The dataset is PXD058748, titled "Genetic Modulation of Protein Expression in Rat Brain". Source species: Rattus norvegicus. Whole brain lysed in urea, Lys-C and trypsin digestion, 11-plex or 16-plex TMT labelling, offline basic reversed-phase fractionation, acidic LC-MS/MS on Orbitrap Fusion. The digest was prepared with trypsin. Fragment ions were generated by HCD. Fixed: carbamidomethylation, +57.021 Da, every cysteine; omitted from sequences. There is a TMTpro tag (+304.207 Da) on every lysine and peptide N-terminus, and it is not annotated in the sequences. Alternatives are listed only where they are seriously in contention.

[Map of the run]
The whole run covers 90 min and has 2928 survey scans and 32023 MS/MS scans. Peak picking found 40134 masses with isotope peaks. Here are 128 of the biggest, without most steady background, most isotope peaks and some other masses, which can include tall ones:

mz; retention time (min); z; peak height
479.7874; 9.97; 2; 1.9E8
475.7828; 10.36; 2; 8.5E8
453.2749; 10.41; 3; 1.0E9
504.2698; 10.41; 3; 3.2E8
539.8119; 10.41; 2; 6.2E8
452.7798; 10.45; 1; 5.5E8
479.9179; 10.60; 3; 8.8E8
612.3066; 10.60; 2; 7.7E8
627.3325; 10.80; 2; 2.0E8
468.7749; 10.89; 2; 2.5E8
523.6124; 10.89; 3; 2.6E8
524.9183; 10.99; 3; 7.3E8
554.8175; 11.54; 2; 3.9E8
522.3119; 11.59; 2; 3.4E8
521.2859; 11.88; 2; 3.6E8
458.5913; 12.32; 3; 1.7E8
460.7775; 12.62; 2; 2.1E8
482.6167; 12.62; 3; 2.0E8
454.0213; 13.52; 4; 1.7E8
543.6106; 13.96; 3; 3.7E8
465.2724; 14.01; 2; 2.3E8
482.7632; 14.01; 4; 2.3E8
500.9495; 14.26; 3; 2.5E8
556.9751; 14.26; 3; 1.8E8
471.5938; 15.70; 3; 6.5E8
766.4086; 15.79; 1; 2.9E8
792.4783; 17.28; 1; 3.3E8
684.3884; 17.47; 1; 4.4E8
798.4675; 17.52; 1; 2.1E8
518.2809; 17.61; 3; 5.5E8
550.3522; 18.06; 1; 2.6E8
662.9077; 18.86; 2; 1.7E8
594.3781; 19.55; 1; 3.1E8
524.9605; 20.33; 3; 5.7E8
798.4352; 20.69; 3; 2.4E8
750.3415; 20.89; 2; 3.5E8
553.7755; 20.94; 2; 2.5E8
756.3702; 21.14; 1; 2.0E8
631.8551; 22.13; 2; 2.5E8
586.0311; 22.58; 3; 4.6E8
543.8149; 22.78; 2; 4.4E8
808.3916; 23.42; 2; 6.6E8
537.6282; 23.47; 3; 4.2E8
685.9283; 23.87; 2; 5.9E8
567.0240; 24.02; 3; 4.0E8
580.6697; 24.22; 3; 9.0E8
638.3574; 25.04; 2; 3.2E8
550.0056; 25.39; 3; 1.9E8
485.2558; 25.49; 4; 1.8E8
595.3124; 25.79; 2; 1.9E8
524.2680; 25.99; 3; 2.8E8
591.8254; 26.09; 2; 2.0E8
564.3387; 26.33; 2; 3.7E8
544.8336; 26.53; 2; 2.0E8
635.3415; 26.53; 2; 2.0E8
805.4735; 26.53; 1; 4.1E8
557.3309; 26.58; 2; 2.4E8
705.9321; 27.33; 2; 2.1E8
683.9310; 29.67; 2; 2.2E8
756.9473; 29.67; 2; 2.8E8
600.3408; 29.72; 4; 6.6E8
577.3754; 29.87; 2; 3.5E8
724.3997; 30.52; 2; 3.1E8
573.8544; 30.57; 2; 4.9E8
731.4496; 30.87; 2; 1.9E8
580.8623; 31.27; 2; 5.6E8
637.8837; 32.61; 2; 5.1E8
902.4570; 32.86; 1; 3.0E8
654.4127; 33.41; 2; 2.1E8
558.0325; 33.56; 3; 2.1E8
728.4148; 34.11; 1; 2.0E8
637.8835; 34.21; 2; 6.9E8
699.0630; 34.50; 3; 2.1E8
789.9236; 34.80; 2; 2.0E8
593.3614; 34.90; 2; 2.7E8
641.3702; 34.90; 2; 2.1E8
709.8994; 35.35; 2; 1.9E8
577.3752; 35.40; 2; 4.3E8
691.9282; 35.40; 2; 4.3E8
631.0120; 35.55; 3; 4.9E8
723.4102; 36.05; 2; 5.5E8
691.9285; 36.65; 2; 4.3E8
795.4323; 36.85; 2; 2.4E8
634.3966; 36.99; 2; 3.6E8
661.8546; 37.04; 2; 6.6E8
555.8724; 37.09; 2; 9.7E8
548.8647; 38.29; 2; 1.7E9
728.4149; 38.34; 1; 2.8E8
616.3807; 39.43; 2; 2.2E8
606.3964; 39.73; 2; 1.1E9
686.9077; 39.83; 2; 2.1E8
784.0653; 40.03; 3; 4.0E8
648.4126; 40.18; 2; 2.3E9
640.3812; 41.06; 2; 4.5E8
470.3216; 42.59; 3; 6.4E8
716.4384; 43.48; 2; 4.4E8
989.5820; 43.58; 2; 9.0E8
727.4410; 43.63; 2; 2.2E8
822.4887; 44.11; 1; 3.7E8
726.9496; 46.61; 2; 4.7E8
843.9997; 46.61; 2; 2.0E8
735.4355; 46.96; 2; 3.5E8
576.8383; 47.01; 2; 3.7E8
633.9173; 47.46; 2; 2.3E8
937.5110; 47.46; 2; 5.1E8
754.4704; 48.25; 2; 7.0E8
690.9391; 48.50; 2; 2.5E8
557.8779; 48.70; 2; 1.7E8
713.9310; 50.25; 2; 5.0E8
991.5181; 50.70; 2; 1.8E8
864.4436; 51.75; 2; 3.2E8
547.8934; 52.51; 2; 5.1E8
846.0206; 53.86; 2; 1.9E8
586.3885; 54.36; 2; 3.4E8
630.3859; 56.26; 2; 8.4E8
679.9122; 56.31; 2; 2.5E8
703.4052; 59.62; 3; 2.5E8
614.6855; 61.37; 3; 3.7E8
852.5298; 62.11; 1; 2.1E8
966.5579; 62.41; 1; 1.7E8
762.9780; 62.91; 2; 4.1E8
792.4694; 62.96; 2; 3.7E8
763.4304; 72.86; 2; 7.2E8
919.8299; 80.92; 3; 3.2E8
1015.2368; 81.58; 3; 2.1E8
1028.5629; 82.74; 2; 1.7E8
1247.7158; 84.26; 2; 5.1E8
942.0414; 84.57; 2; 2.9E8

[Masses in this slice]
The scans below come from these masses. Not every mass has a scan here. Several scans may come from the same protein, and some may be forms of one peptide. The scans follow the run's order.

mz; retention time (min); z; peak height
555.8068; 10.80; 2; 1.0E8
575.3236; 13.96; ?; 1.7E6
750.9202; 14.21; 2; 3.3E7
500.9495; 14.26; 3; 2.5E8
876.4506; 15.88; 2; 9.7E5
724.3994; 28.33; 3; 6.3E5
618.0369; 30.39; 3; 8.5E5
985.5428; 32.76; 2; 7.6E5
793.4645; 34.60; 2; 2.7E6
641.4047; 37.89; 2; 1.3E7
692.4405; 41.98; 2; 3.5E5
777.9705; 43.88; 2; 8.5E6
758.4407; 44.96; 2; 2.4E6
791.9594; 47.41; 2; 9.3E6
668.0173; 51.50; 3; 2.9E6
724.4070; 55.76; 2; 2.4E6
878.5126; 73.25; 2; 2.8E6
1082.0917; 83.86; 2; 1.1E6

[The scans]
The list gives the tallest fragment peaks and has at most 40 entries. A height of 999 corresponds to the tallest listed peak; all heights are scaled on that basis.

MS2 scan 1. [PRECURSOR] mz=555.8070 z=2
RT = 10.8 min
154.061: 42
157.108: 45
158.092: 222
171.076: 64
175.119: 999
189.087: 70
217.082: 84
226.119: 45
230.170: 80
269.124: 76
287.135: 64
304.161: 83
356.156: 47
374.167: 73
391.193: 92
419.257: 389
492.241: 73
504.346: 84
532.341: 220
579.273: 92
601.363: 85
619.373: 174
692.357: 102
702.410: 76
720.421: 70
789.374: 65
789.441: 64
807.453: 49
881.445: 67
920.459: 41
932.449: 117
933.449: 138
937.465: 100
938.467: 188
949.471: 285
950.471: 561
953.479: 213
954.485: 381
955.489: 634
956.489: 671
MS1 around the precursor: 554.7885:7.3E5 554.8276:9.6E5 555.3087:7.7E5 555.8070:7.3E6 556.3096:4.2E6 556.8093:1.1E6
Matches:
#1 NLSTSER, probability 99%
Fragment matches:
175.119  y1
419.257  b1
158.092  y1-NH3
532.341  b2
619.373  b3
692.357  y6
391.193  y3
579.273  y5
601.363  b3-H2O
504.346  a2
217.082  int SE
304.161  y2
702.410  b4-H2O
374.167  y3-NH3
492.241  y4
189.087  int ST
720.421  b4
789.441  b5-H2O
287.135  y2-NH3
171.076  int ST-H2O
807.453  b5
157.108  y1-H2O

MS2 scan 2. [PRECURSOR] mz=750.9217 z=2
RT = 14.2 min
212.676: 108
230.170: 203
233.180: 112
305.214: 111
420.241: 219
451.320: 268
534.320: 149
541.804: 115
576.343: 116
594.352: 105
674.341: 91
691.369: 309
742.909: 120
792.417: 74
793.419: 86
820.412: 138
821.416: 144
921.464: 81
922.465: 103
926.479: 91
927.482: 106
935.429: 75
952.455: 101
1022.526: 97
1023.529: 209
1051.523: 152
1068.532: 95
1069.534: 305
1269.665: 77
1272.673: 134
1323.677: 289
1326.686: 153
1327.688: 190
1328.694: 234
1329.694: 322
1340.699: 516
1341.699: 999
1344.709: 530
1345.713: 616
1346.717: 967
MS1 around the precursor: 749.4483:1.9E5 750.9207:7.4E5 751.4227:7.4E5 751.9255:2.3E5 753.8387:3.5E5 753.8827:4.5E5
Matches:
#1 DRDEMVK, probability 90%
Fragment matches:
691.369  b3
451.320  y1
420.241  b1
821.416  b4 13C
820.412  b4
576.343  b2
305.214  tag ion
674.341  b3-NH3
792.417  a4

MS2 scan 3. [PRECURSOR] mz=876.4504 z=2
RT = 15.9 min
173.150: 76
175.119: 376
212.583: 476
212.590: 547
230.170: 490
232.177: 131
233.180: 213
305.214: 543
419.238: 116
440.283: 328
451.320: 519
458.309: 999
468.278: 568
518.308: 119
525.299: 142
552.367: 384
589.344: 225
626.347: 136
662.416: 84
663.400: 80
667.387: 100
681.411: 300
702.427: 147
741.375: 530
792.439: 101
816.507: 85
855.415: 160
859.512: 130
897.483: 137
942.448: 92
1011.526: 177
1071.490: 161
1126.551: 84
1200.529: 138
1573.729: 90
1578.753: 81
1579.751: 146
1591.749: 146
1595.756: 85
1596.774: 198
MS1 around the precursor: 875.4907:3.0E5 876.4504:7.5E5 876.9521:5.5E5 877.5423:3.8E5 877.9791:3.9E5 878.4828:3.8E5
Matches:
#1 YGTDNSEETK, probability 99%
Fragment matches:
468.278  b1
305.214  tag ion
741.375  b4
451.320  y1
552.367  y2
440.283  a1
681.411  y3
1011.526  y6
1071.490  b7
855.415  b5
525.299  b2
1200.529  b8
897.483  y5
626.347  b3
792.439  y4-H2O
942.448  b6
1126.551  y7
663.400  y3-H2O

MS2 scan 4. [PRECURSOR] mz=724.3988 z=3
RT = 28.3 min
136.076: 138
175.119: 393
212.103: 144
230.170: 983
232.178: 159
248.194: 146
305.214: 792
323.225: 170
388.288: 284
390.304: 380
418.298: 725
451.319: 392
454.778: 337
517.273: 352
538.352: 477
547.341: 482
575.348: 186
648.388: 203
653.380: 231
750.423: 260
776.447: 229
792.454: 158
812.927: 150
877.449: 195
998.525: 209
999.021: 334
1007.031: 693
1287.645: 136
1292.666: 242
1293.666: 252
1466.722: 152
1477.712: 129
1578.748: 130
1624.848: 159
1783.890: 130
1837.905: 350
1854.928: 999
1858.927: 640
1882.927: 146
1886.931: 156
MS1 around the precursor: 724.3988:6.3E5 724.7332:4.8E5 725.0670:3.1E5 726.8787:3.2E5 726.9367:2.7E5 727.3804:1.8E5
Matches:
#1 IETQTQEEVRDSK, probability 99%
Fragment matches:
305.214  tag ion
418.298  b1
547.341  b2
538.352  y2
451.319  y1
390.304  a1
454.778  y5²⁺
653.380  y3
776.447  b4
648.388  b3
877.449  y12²⁺
1624.848  y11
792.454  y4-NH3
812.927  y11²⁺

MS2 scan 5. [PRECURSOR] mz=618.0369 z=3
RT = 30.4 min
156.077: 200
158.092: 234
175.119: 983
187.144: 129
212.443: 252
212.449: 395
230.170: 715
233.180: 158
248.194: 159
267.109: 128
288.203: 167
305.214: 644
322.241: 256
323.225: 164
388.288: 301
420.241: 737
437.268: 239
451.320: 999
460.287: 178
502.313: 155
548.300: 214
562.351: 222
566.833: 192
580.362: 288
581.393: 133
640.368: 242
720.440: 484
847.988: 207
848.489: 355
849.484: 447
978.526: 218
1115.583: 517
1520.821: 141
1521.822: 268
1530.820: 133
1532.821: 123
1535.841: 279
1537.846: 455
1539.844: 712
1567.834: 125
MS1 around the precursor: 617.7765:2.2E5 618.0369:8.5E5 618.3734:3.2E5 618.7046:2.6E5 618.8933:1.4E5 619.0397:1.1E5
Matches:
#1 KHEEFIATIR, probability 99%
Fragment matches:
175.119  y1
305.214  tag ion
1115.583  y9
720.440  y6
849.484  y7
640.368  b5²⁺
158.092  y1-NH3
978.526  y8
566.833  b4²⁺
460.287  y4
288.203  y2
502.313  b3²⁺

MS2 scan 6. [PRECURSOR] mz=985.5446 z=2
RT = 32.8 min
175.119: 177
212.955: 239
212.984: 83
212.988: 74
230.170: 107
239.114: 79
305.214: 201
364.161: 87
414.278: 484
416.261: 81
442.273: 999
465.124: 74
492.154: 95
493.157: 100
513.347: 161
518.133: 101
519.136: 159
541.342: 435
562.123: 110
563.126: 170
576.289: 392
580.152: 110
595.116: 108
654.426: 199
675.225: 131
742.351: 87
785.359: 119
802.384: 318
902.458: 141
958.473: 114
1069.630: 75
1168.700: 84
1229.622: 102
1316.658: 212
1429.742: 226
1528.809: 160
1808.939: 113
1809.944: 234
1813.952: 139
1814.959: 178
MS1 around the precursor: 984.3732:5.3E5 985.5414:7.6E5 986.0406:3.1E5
Matches:
#1 HVLSGTLGVPEHTYR, probability 99%
Fragment matches:
442.273  b1
414.278  a1
541.342  b2
576.289  y4
802.384  y6
1429.742  y13
1316.658  y12
305.214  tag ion
654.426  b3
175.119  y1
513.347  a2
1528.809  y14
785.359  y6-NH3
958.473  y8
1229.622  y11
364.161  int PEH
1168.700  b9
239.114  int HT
1069.630  b8

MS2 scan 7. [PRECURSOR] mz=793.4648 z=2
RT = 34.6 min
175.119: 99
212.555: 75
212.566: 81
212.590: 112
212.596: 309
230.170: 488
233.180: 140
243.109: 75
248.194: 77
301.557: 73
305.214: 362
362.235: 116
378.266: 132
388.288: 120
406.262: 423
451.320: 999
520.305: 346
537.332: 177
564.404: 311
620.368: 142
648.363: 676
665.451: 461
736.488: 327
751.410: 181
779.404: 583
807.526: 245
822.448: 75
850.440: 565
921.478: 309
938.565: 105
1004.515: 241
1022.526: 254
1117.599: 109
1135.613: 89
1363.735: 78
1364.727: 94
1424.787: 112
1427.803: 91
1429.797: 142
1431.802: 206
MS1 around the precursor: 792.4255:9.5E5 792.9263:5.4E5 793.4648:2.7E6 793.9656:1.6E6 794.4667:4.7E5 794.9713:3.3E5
Matches:
#1 TNQMAATIK, probability 99%
Fragment matches:
451.320  y1
648.363  b3
779.404  b4
850.440  b5
665.451  y3
406.262  b1
305.214  tag ion
520.305  b2
736.488  y4
564.404  y2
921.478  b6
1022.526  b7
807.526  y5
1004.515  b7-H2O
751.410  a4
620.368  a3
378.266  a1
1117.599  b8-H2O
938.565  y6
1135.613  b8
822.448  a5
243.109  int NQ

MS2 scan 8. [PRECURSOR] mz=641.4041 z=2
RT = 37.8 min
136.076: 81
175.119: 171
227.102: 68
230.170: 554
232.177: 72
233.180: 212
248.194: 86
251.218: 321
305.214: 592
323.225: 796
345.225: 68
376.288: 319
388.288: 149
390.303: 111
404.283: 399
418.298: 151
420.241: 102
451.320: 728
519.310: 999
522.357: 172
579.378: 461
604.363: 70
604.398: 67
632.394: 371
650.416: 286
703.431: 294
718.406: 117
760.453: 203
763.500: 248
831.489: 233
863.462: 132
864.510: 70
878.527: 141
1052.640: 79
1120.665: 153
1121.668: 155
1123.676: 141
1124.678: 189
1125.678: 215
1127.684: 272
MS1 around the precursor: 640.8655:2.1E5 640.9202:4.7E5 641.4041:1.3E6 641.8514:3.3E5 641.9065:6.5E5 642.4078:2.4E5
Matches:
#1 VDLAGAK, probability 99%
Fragment matches:
519.310  b2
451.320  y1
305.214  tag ion
579.378  y3
404.283  b1
632.394  b3
376.288  a1
703.431  b4
650.416  y4
763.500  y5
831.489  b6
760.453  b5
522.357  y2
878.527  y6
604.398  a3

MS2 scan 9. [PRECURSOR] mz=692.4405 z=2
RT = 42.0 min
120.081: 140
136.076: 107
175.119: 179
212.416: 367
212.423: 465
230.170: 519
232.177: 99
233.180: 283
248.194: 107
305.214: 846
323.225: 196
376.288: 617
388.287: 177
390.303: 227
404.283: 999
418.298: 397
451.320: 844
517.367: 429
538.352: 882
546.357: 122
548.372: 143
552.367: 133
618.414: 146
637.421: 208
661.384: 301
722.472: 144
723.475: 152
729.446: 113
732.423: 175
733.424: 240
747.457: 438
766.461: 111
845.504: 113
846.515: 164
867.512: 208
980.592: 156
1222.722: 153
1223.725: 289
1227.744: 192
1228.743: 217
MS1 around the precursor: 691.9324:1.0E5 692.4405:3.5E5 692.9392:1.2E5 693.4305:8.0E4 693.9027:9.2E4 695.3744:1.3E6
Matches:
#1 VITEVSK, probability 50%
#2 VLTEVSK, probability 50%
I/L variants: identical fragment masses.
Fragment matches for the leading candidate:
404.283  b1
538.352  y2
305.214  tag ion
451.320  y1
376.288  a1
747.457  b4
517.367  b2
867.512  y5
637.421  y3
980.592  y6
618.414  b3
729.446  b4-H2O
766.461  y4

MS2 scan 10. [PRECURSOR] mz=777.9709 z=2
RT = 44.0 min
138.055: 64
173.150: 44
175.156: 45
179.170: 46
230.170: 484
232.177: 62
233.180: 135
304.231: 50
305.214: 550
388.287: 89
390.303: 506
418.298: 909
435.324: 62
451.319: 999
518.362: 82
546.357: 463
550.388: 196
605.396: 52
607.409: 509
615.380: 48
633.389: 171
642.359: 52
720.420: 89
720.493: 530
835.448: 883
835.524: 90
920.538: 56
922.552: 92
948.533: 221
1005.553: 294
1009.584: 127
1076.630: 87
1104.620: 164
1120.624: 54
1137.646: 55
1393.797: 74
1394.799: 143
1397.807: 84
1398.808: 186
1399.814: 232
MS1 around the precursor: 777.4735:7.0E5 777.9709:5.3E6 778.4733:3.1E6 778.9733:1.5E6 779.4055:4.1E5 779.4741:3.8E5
Matches:
#1 LQSSDLGVK, probability 99%
Fragment matches:
451.319  y1
418.298  b1
835.448  b5
305.214  tag ion
720.493  y4
607.409  y3
390.303  a1
546.357  b2
1005.553  b7
948.533  b6
550.388  y2
633.389  b3
1104.620  b8
1009.584  y7
922.552  y6
835.524  y5
720.420  b4
1076.630  a8
518.362  a2
920.538  a6
1137.646  y8
1120.624  y8-NH3
605.396  a3
615.380  b3-H2O

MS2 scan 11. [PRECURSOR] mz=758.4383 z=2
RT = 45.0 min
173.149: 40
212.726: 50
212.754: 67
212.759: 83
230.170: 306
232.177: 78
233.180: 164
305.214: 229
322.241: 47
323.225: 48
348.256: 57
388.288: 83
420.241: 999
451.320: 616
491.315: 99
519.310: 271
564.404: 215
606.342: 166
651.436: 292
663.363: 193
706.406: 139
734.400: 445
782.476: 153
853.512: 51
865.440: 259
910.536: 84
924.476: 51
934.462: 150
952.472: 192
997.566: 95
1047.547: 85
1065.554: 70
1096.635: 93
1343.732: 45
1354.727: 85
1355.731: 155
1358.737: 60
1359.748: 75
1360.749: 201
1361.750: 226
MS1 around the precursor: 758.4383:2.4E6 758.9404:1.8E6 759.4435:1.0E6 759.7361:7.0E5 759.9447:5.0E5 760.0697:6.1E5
Matches:
#1 DVSGAMSLK, probability 99%
Fragment matches:
420.241  b1
451.320  y1
734.400  b5
651.436  y3
519.310  b2
865.440  b6
305.214  tag ion
564.404  y2
663.363  b4
952.472  b7
606.342  b3
782.476  y4
934.462  b7-H2O
706.406  a5
491.315  a2
997.566  y7
1096.635  y8
1047.547  b8-H2O
910.536  y6
1065.554  b8
853.512  y5
924.476  a7

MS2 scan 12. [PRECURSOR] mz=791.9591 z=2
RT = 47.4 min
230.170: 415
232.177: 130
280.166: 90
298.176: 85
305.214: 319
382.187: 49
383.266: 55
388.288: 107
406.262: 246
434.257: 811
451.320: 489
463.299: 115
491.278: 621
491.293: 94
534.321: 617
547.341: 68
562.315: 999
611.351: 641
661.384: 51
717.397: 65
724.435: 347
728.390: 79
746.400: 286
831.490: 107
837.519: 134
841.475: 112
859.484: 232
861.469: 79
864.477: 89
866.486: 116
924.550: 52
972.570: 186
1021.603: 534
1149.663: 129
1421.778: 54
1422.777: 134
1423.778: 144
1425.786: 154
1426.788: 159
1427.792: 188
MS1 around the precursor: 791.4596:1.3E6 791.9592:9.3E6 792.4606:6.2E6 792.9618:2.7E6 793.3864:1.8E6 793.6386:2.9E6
Matches:
#1 EGAPSLLCK, probability 99%
Fragment matches:
562.315  b3
434.257  b1
611.351  y2
491.278  b2
534.321  a3
1021.603  y6
451.320  y1
724.435  y3
305.214  tag ion
746.400  b5
406.262  a1
859.484  b6
972.570  b7
837.519  y4
1149.663  y8
841.475  b6-H2O
831.490  a6
280.166  int PSL-H2O
298.176  int PSL
728.390  b5-H2O
924.550  y5

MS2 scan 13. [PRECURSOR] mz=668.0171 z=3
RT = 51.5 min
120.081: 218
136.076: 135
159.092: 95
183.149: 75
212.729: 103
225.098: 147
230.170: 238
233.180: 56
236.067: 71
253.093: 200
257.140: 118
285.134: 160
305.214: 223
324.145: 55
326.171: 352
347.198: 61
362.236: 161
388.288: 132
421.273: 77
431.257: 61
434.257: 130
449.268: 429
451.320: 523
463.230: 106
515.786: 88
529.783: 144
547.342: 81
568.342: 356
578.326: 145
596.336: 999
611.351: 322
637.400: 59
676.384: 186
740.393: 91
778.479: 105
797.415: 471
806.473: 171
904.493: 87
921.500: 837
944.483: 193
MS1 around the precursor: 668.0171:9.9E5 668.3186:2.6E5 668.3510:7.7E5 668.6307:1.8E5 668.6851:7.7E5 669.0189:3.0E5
Matches:
#1 GSFPLDHFGECK, probability 99%
Fragment matches:
596.336  b3
921.500  b6
451.320  y1
797.415  y4
449.268  b2
568.342  a3
326.171  int PLD
611.351  y2
305.214  tag ion
120.081  imm. F
253.093  int DH
944.483  y5
806.473  b5
362.236  b1
285.134  int HF
225.098  int DH-CO
578.326  b3-H2O
529.783  b7²⁺
257.140  int HF-CO
463.230  int PLDH
778.479  a5
740.393  y3
421.273  a2
431.257  b2-H2O

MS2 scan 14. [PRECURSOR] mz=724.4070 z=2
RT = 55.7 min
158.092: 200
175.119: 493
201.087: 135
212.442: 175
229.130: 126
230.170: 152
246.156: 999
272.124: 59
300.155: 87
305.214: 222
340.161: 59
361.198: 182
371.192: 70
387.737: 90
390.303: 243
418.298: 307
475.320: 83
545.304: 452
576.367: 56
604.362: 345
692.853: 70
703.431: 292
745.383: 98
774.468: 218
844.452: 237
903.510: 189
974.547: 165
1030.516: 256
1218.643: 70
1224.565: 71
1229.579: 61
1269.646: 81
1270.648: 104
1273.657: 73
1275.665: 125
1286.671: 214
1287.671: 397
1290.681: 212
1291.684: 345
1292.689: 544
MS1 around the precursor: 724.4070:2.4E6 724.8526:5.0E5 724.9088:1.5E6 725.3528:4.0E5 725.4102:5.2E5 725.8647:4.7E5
Matches:
#1 LGEVAEAVEAR, probability 99%
Fragment matches:
246.156  y2
175.119  y1
545.304  y5
604.362  b3
418.298  b1
703.431  b4
1030.516  y10
390.303  a1
844.452  y8
305.214  tag ion
774.468  b5
158.092  y1-NH3
903.510  b6
974.547  b7
201.087  int AE
229.130  y2-NH3
745.383  y7
300.155  int EVA
475.320  b2
371.192  int VAEA
272.124  int AEA
576.367  a3

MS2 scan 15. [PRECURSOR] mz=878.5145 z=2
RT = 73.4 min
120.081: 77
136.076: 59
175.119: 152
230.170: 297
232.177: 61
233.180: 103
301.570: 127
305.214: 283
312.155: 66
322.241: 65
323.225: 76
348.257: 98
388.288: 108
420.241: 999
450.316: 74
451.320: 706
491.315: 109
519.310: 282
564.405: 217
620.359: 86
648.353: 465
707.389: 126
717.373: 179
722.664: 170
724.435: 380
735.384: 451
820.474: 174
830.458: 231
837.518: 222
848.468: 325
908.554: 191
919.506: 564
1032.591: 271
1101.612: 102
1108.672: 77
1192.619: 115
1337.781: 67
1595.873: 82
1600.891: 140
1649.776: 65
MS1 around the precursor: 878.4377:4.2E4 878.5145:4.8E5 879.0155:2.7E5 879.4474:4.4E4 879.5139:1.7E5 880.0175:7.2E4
Matches:
#1 DVESLALCLK, probability 99%
Fragment matches:
420.241  b1
451.320  y1
919.506  b6
648.353  b3
735.384  b4
724.435  y3
848.468  b5
305.214  tag ion
519.310  b2
1032.591  b7
830.458  b5-H2O
837.518  y4
564.405  y2
908.554  y5
717.373  b4-H2O
820.474  a5
707.389  a4
1192.619  b8
491.315  a2
620.359  a3
1108.672  y7

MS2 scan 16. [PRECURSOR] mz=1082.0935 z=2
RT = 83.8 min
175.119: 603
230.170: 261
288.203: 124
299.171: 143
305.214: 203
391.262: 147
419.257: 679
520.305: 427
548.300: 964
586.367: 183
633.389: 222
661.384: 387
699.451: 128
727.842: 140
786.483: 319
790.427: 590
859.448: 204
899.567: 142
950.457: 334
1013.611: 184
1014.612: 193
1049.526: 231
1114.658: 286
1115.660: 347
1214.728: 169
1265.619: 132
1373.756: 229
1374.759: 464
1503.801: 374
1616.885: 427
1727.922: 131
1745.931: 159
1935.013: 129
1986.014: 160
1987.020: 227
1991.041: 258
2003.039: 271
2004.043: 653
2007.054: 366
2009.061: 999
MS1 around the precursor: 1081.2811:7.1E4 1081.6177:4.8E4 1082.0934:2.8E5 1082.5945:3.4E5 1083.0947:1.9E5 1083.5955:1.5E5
Matches:
#1 NELECVTNISLANIIR, probability 99%
Fragment matches:
548.300  b2
419.257  b1
175.119  y1
790.427  b4
520.305  a2
661.384  b3
1115.660  y10 13C
950.457  b5
786.483  y7
1114.658  y10
1049.526  b6
1373.756  y12
633.389  a3
305.214  tag ion
1014.612  y9 13C
1013.611  y9
586.367  y5
391.262  a1
299.171  int LAN
899.567  y8
699.451  y6
288.203  y2

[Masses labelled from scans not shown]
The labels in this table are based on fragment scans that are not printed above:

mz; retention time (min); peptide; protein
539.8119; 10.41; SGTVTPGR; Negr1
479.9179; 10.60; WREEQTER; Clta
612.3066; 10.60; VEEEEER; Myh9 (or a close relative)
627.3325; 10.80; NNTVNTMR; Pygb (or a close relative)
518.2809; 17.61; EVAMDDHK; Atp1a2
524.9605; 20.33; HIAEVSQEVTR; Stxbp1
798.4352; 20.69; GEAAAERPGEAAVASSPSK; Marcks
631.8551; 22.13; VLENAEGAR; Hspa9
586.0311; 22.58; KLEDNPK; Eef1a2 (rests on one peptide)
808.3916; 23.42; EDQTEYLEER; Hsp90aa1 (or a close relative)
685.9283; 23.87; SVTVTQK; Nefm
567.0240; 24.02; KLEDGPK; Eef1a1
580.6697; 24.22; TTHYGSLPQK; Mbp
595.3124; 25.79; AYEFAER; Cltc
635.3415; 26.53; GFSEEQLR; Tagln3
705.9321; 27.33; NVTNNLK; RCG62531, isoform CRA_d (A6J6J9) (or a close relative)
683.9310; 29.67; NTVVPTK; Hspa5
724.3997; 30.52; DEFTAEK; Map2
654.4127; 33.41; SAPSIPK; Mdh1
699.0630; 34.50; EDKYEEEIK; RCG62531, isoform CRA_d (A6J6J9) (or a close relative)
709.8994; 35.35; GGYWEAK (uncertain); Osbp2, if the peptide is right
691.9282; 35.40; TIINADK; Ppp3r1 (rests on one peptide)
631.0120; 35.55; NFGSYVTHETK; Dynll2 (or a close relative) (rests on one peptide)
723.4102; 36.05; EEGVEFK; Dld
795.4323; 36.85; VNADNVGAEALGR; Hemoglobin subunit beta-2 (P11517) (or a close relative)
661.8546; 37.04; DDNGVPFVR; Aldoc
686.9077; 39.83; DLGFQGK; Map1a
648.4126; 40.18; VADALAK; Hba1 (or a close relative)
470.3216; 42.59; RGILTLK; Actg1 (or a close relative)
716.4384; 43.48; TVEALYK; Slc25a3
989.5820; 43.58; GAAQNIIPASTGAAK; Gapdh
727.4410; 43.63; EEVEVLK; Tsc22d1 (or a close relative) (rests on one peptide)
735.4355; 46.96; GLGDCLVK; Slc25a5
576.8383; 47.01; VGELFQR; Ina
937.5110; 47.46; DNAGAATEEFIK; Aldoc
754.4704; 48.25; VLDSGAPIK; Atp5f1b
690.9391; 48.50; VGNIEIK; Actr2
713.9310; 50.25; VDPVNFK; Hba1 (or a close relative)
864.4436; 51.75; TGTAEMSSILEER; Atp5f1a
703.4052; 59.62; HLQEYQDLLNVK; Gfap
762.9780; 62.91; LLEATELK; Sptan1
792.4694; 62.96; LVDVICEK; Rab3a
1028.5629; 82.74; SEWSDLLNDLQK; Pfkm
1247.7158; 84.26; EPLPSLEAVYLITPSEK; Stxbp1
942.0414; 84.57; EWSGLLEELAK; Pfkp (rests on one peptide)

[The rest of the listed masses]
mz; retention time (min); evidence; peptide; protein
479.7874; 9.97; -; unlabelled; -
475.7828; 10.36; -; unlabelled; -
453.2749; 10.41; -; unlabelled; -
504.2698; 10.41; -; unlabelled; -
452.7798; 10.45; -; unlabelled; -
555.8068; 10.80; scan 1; NLSTSER; Gjc3
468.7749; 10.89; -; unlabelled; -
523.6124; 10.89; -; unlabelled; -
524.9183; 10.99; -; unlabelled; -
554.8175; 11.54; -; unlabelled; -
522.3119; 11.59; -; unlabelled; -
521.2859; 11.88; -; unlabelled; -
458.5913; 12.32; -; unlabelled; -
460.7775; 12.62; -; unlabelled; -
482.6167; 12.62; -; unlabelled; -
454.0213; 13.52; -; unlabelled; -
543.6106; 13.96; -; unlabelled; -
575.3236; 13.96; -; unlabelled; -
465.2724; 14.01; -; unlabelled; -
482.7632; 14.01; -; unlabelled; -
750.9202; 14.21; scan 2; DRDEMVK; Atp2b2
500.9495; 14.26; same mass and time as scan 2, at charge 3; DRDEMVK; Atp2b2
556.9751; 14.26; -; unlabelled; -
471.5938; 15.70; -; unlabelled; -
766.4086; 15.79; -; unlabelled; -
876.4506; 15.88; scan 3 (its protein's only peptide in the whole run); YGTDNSEETK; Ogn (rests on one peptide)
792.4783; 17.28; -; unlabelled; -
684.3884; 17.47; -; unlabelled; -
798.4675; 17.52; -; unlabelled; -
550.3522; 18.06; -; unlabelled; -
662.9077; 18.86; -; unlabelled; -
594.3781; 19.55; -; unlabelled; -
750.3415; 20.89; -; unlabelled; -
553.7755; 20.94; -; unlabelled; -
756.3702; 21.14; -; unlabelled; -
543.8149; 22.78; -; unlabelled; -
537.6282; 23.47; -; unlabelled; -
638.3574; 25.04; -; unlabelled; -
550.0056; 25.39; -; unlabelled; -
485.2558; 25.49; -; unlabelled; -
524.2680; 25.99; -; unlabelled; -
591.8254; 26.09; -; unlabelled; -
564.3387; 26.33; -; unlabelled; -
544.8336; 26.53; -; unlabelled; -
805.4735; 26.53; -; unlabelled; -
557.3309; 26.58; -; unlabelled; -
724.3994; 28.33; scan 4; IETQTQEEVRDSK; Scg2
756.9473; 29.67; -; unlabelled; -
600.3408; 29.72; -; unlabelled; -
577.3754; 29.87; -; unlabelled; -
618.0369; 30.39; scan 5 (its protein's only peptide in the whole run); KHEEFIATIR; Zc2hc1a (rests on one peptide)
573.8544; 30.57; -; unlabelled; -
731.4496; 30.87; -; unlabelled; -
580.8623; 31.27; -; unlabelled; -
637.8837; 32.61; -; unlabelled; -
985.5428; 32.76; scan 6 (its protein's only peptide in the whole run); HVLSGTLGVPEHTYR; Thy1 (rests on one peptide)
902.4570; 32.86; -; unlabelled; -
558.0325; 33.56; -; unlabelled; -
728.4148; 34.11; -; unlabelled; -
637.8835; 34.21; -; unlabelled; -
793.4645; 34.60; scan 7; TNQMAATIK; Rufy3
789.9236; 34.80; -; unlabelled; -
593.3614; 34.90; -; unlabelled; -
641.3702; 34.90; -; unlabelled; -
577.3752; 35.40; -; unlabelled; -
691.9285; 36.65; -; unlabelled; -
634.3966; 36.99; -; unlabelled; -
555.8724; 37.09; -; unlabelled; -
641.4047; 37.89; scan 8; VDLAGAK; Septin9
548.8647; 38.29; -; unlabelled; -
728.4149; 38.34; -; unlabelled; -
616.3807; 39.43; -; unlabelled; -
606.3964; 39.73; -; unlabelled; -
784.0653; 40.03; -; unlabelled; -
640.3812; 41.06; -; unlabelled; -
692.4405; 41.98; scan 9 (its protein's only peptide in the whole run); VITEVSK (I or L uncertain); Kmt2a (rests on one peptide)
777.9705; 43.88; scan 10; LQSSDLGVK; Rufy3
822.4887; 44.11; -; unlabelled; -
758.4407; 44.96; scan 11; DVSGAMSLK; Gjc3
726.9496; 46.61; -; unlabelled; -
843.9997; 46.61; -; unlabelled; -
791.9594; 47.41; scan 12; EGAPSLLCK; Ncdn
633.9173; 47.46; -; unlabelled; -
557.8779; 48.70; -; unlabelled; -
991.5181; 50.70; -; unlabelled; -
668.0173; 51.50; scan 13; GSFPLDHFGECK; Cytochrome c oxidase assembly protein COX19 (A6K1W4)
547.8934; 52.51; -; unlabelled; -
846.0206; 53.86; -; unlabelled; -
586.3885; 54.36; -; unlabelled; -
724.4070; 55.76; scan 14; LGEVAEAVEAR; Rcan1
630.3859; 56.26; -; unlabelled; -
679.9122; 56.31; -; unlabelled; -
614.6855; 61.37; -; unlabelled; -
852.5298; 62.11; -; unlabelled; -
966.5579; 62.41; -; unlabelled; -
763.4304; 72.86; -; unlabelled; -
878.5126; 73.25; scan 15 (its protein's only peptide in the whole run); DVESLALCLK; Faah (rests on one peptide)
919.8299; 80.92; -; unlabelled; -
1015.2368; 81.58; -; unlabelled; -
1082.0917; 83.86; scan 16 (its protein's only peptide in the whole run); NELECVTNISLANIIR; Wasf1 (rests on one peptide)

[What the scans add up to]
- Scans 1 and 11: 2 peptides of Gap junction protein (Gjc3, F1LPT0). These scans cover residues 124-132 and 231-237 of its 257 residues.
- Scans 7 and 10: 2 peptides of Protein RUFY3 (Rufy3, Q5FVJ0). These scans cover residues 412-420 and 433-441 of its 469 residues.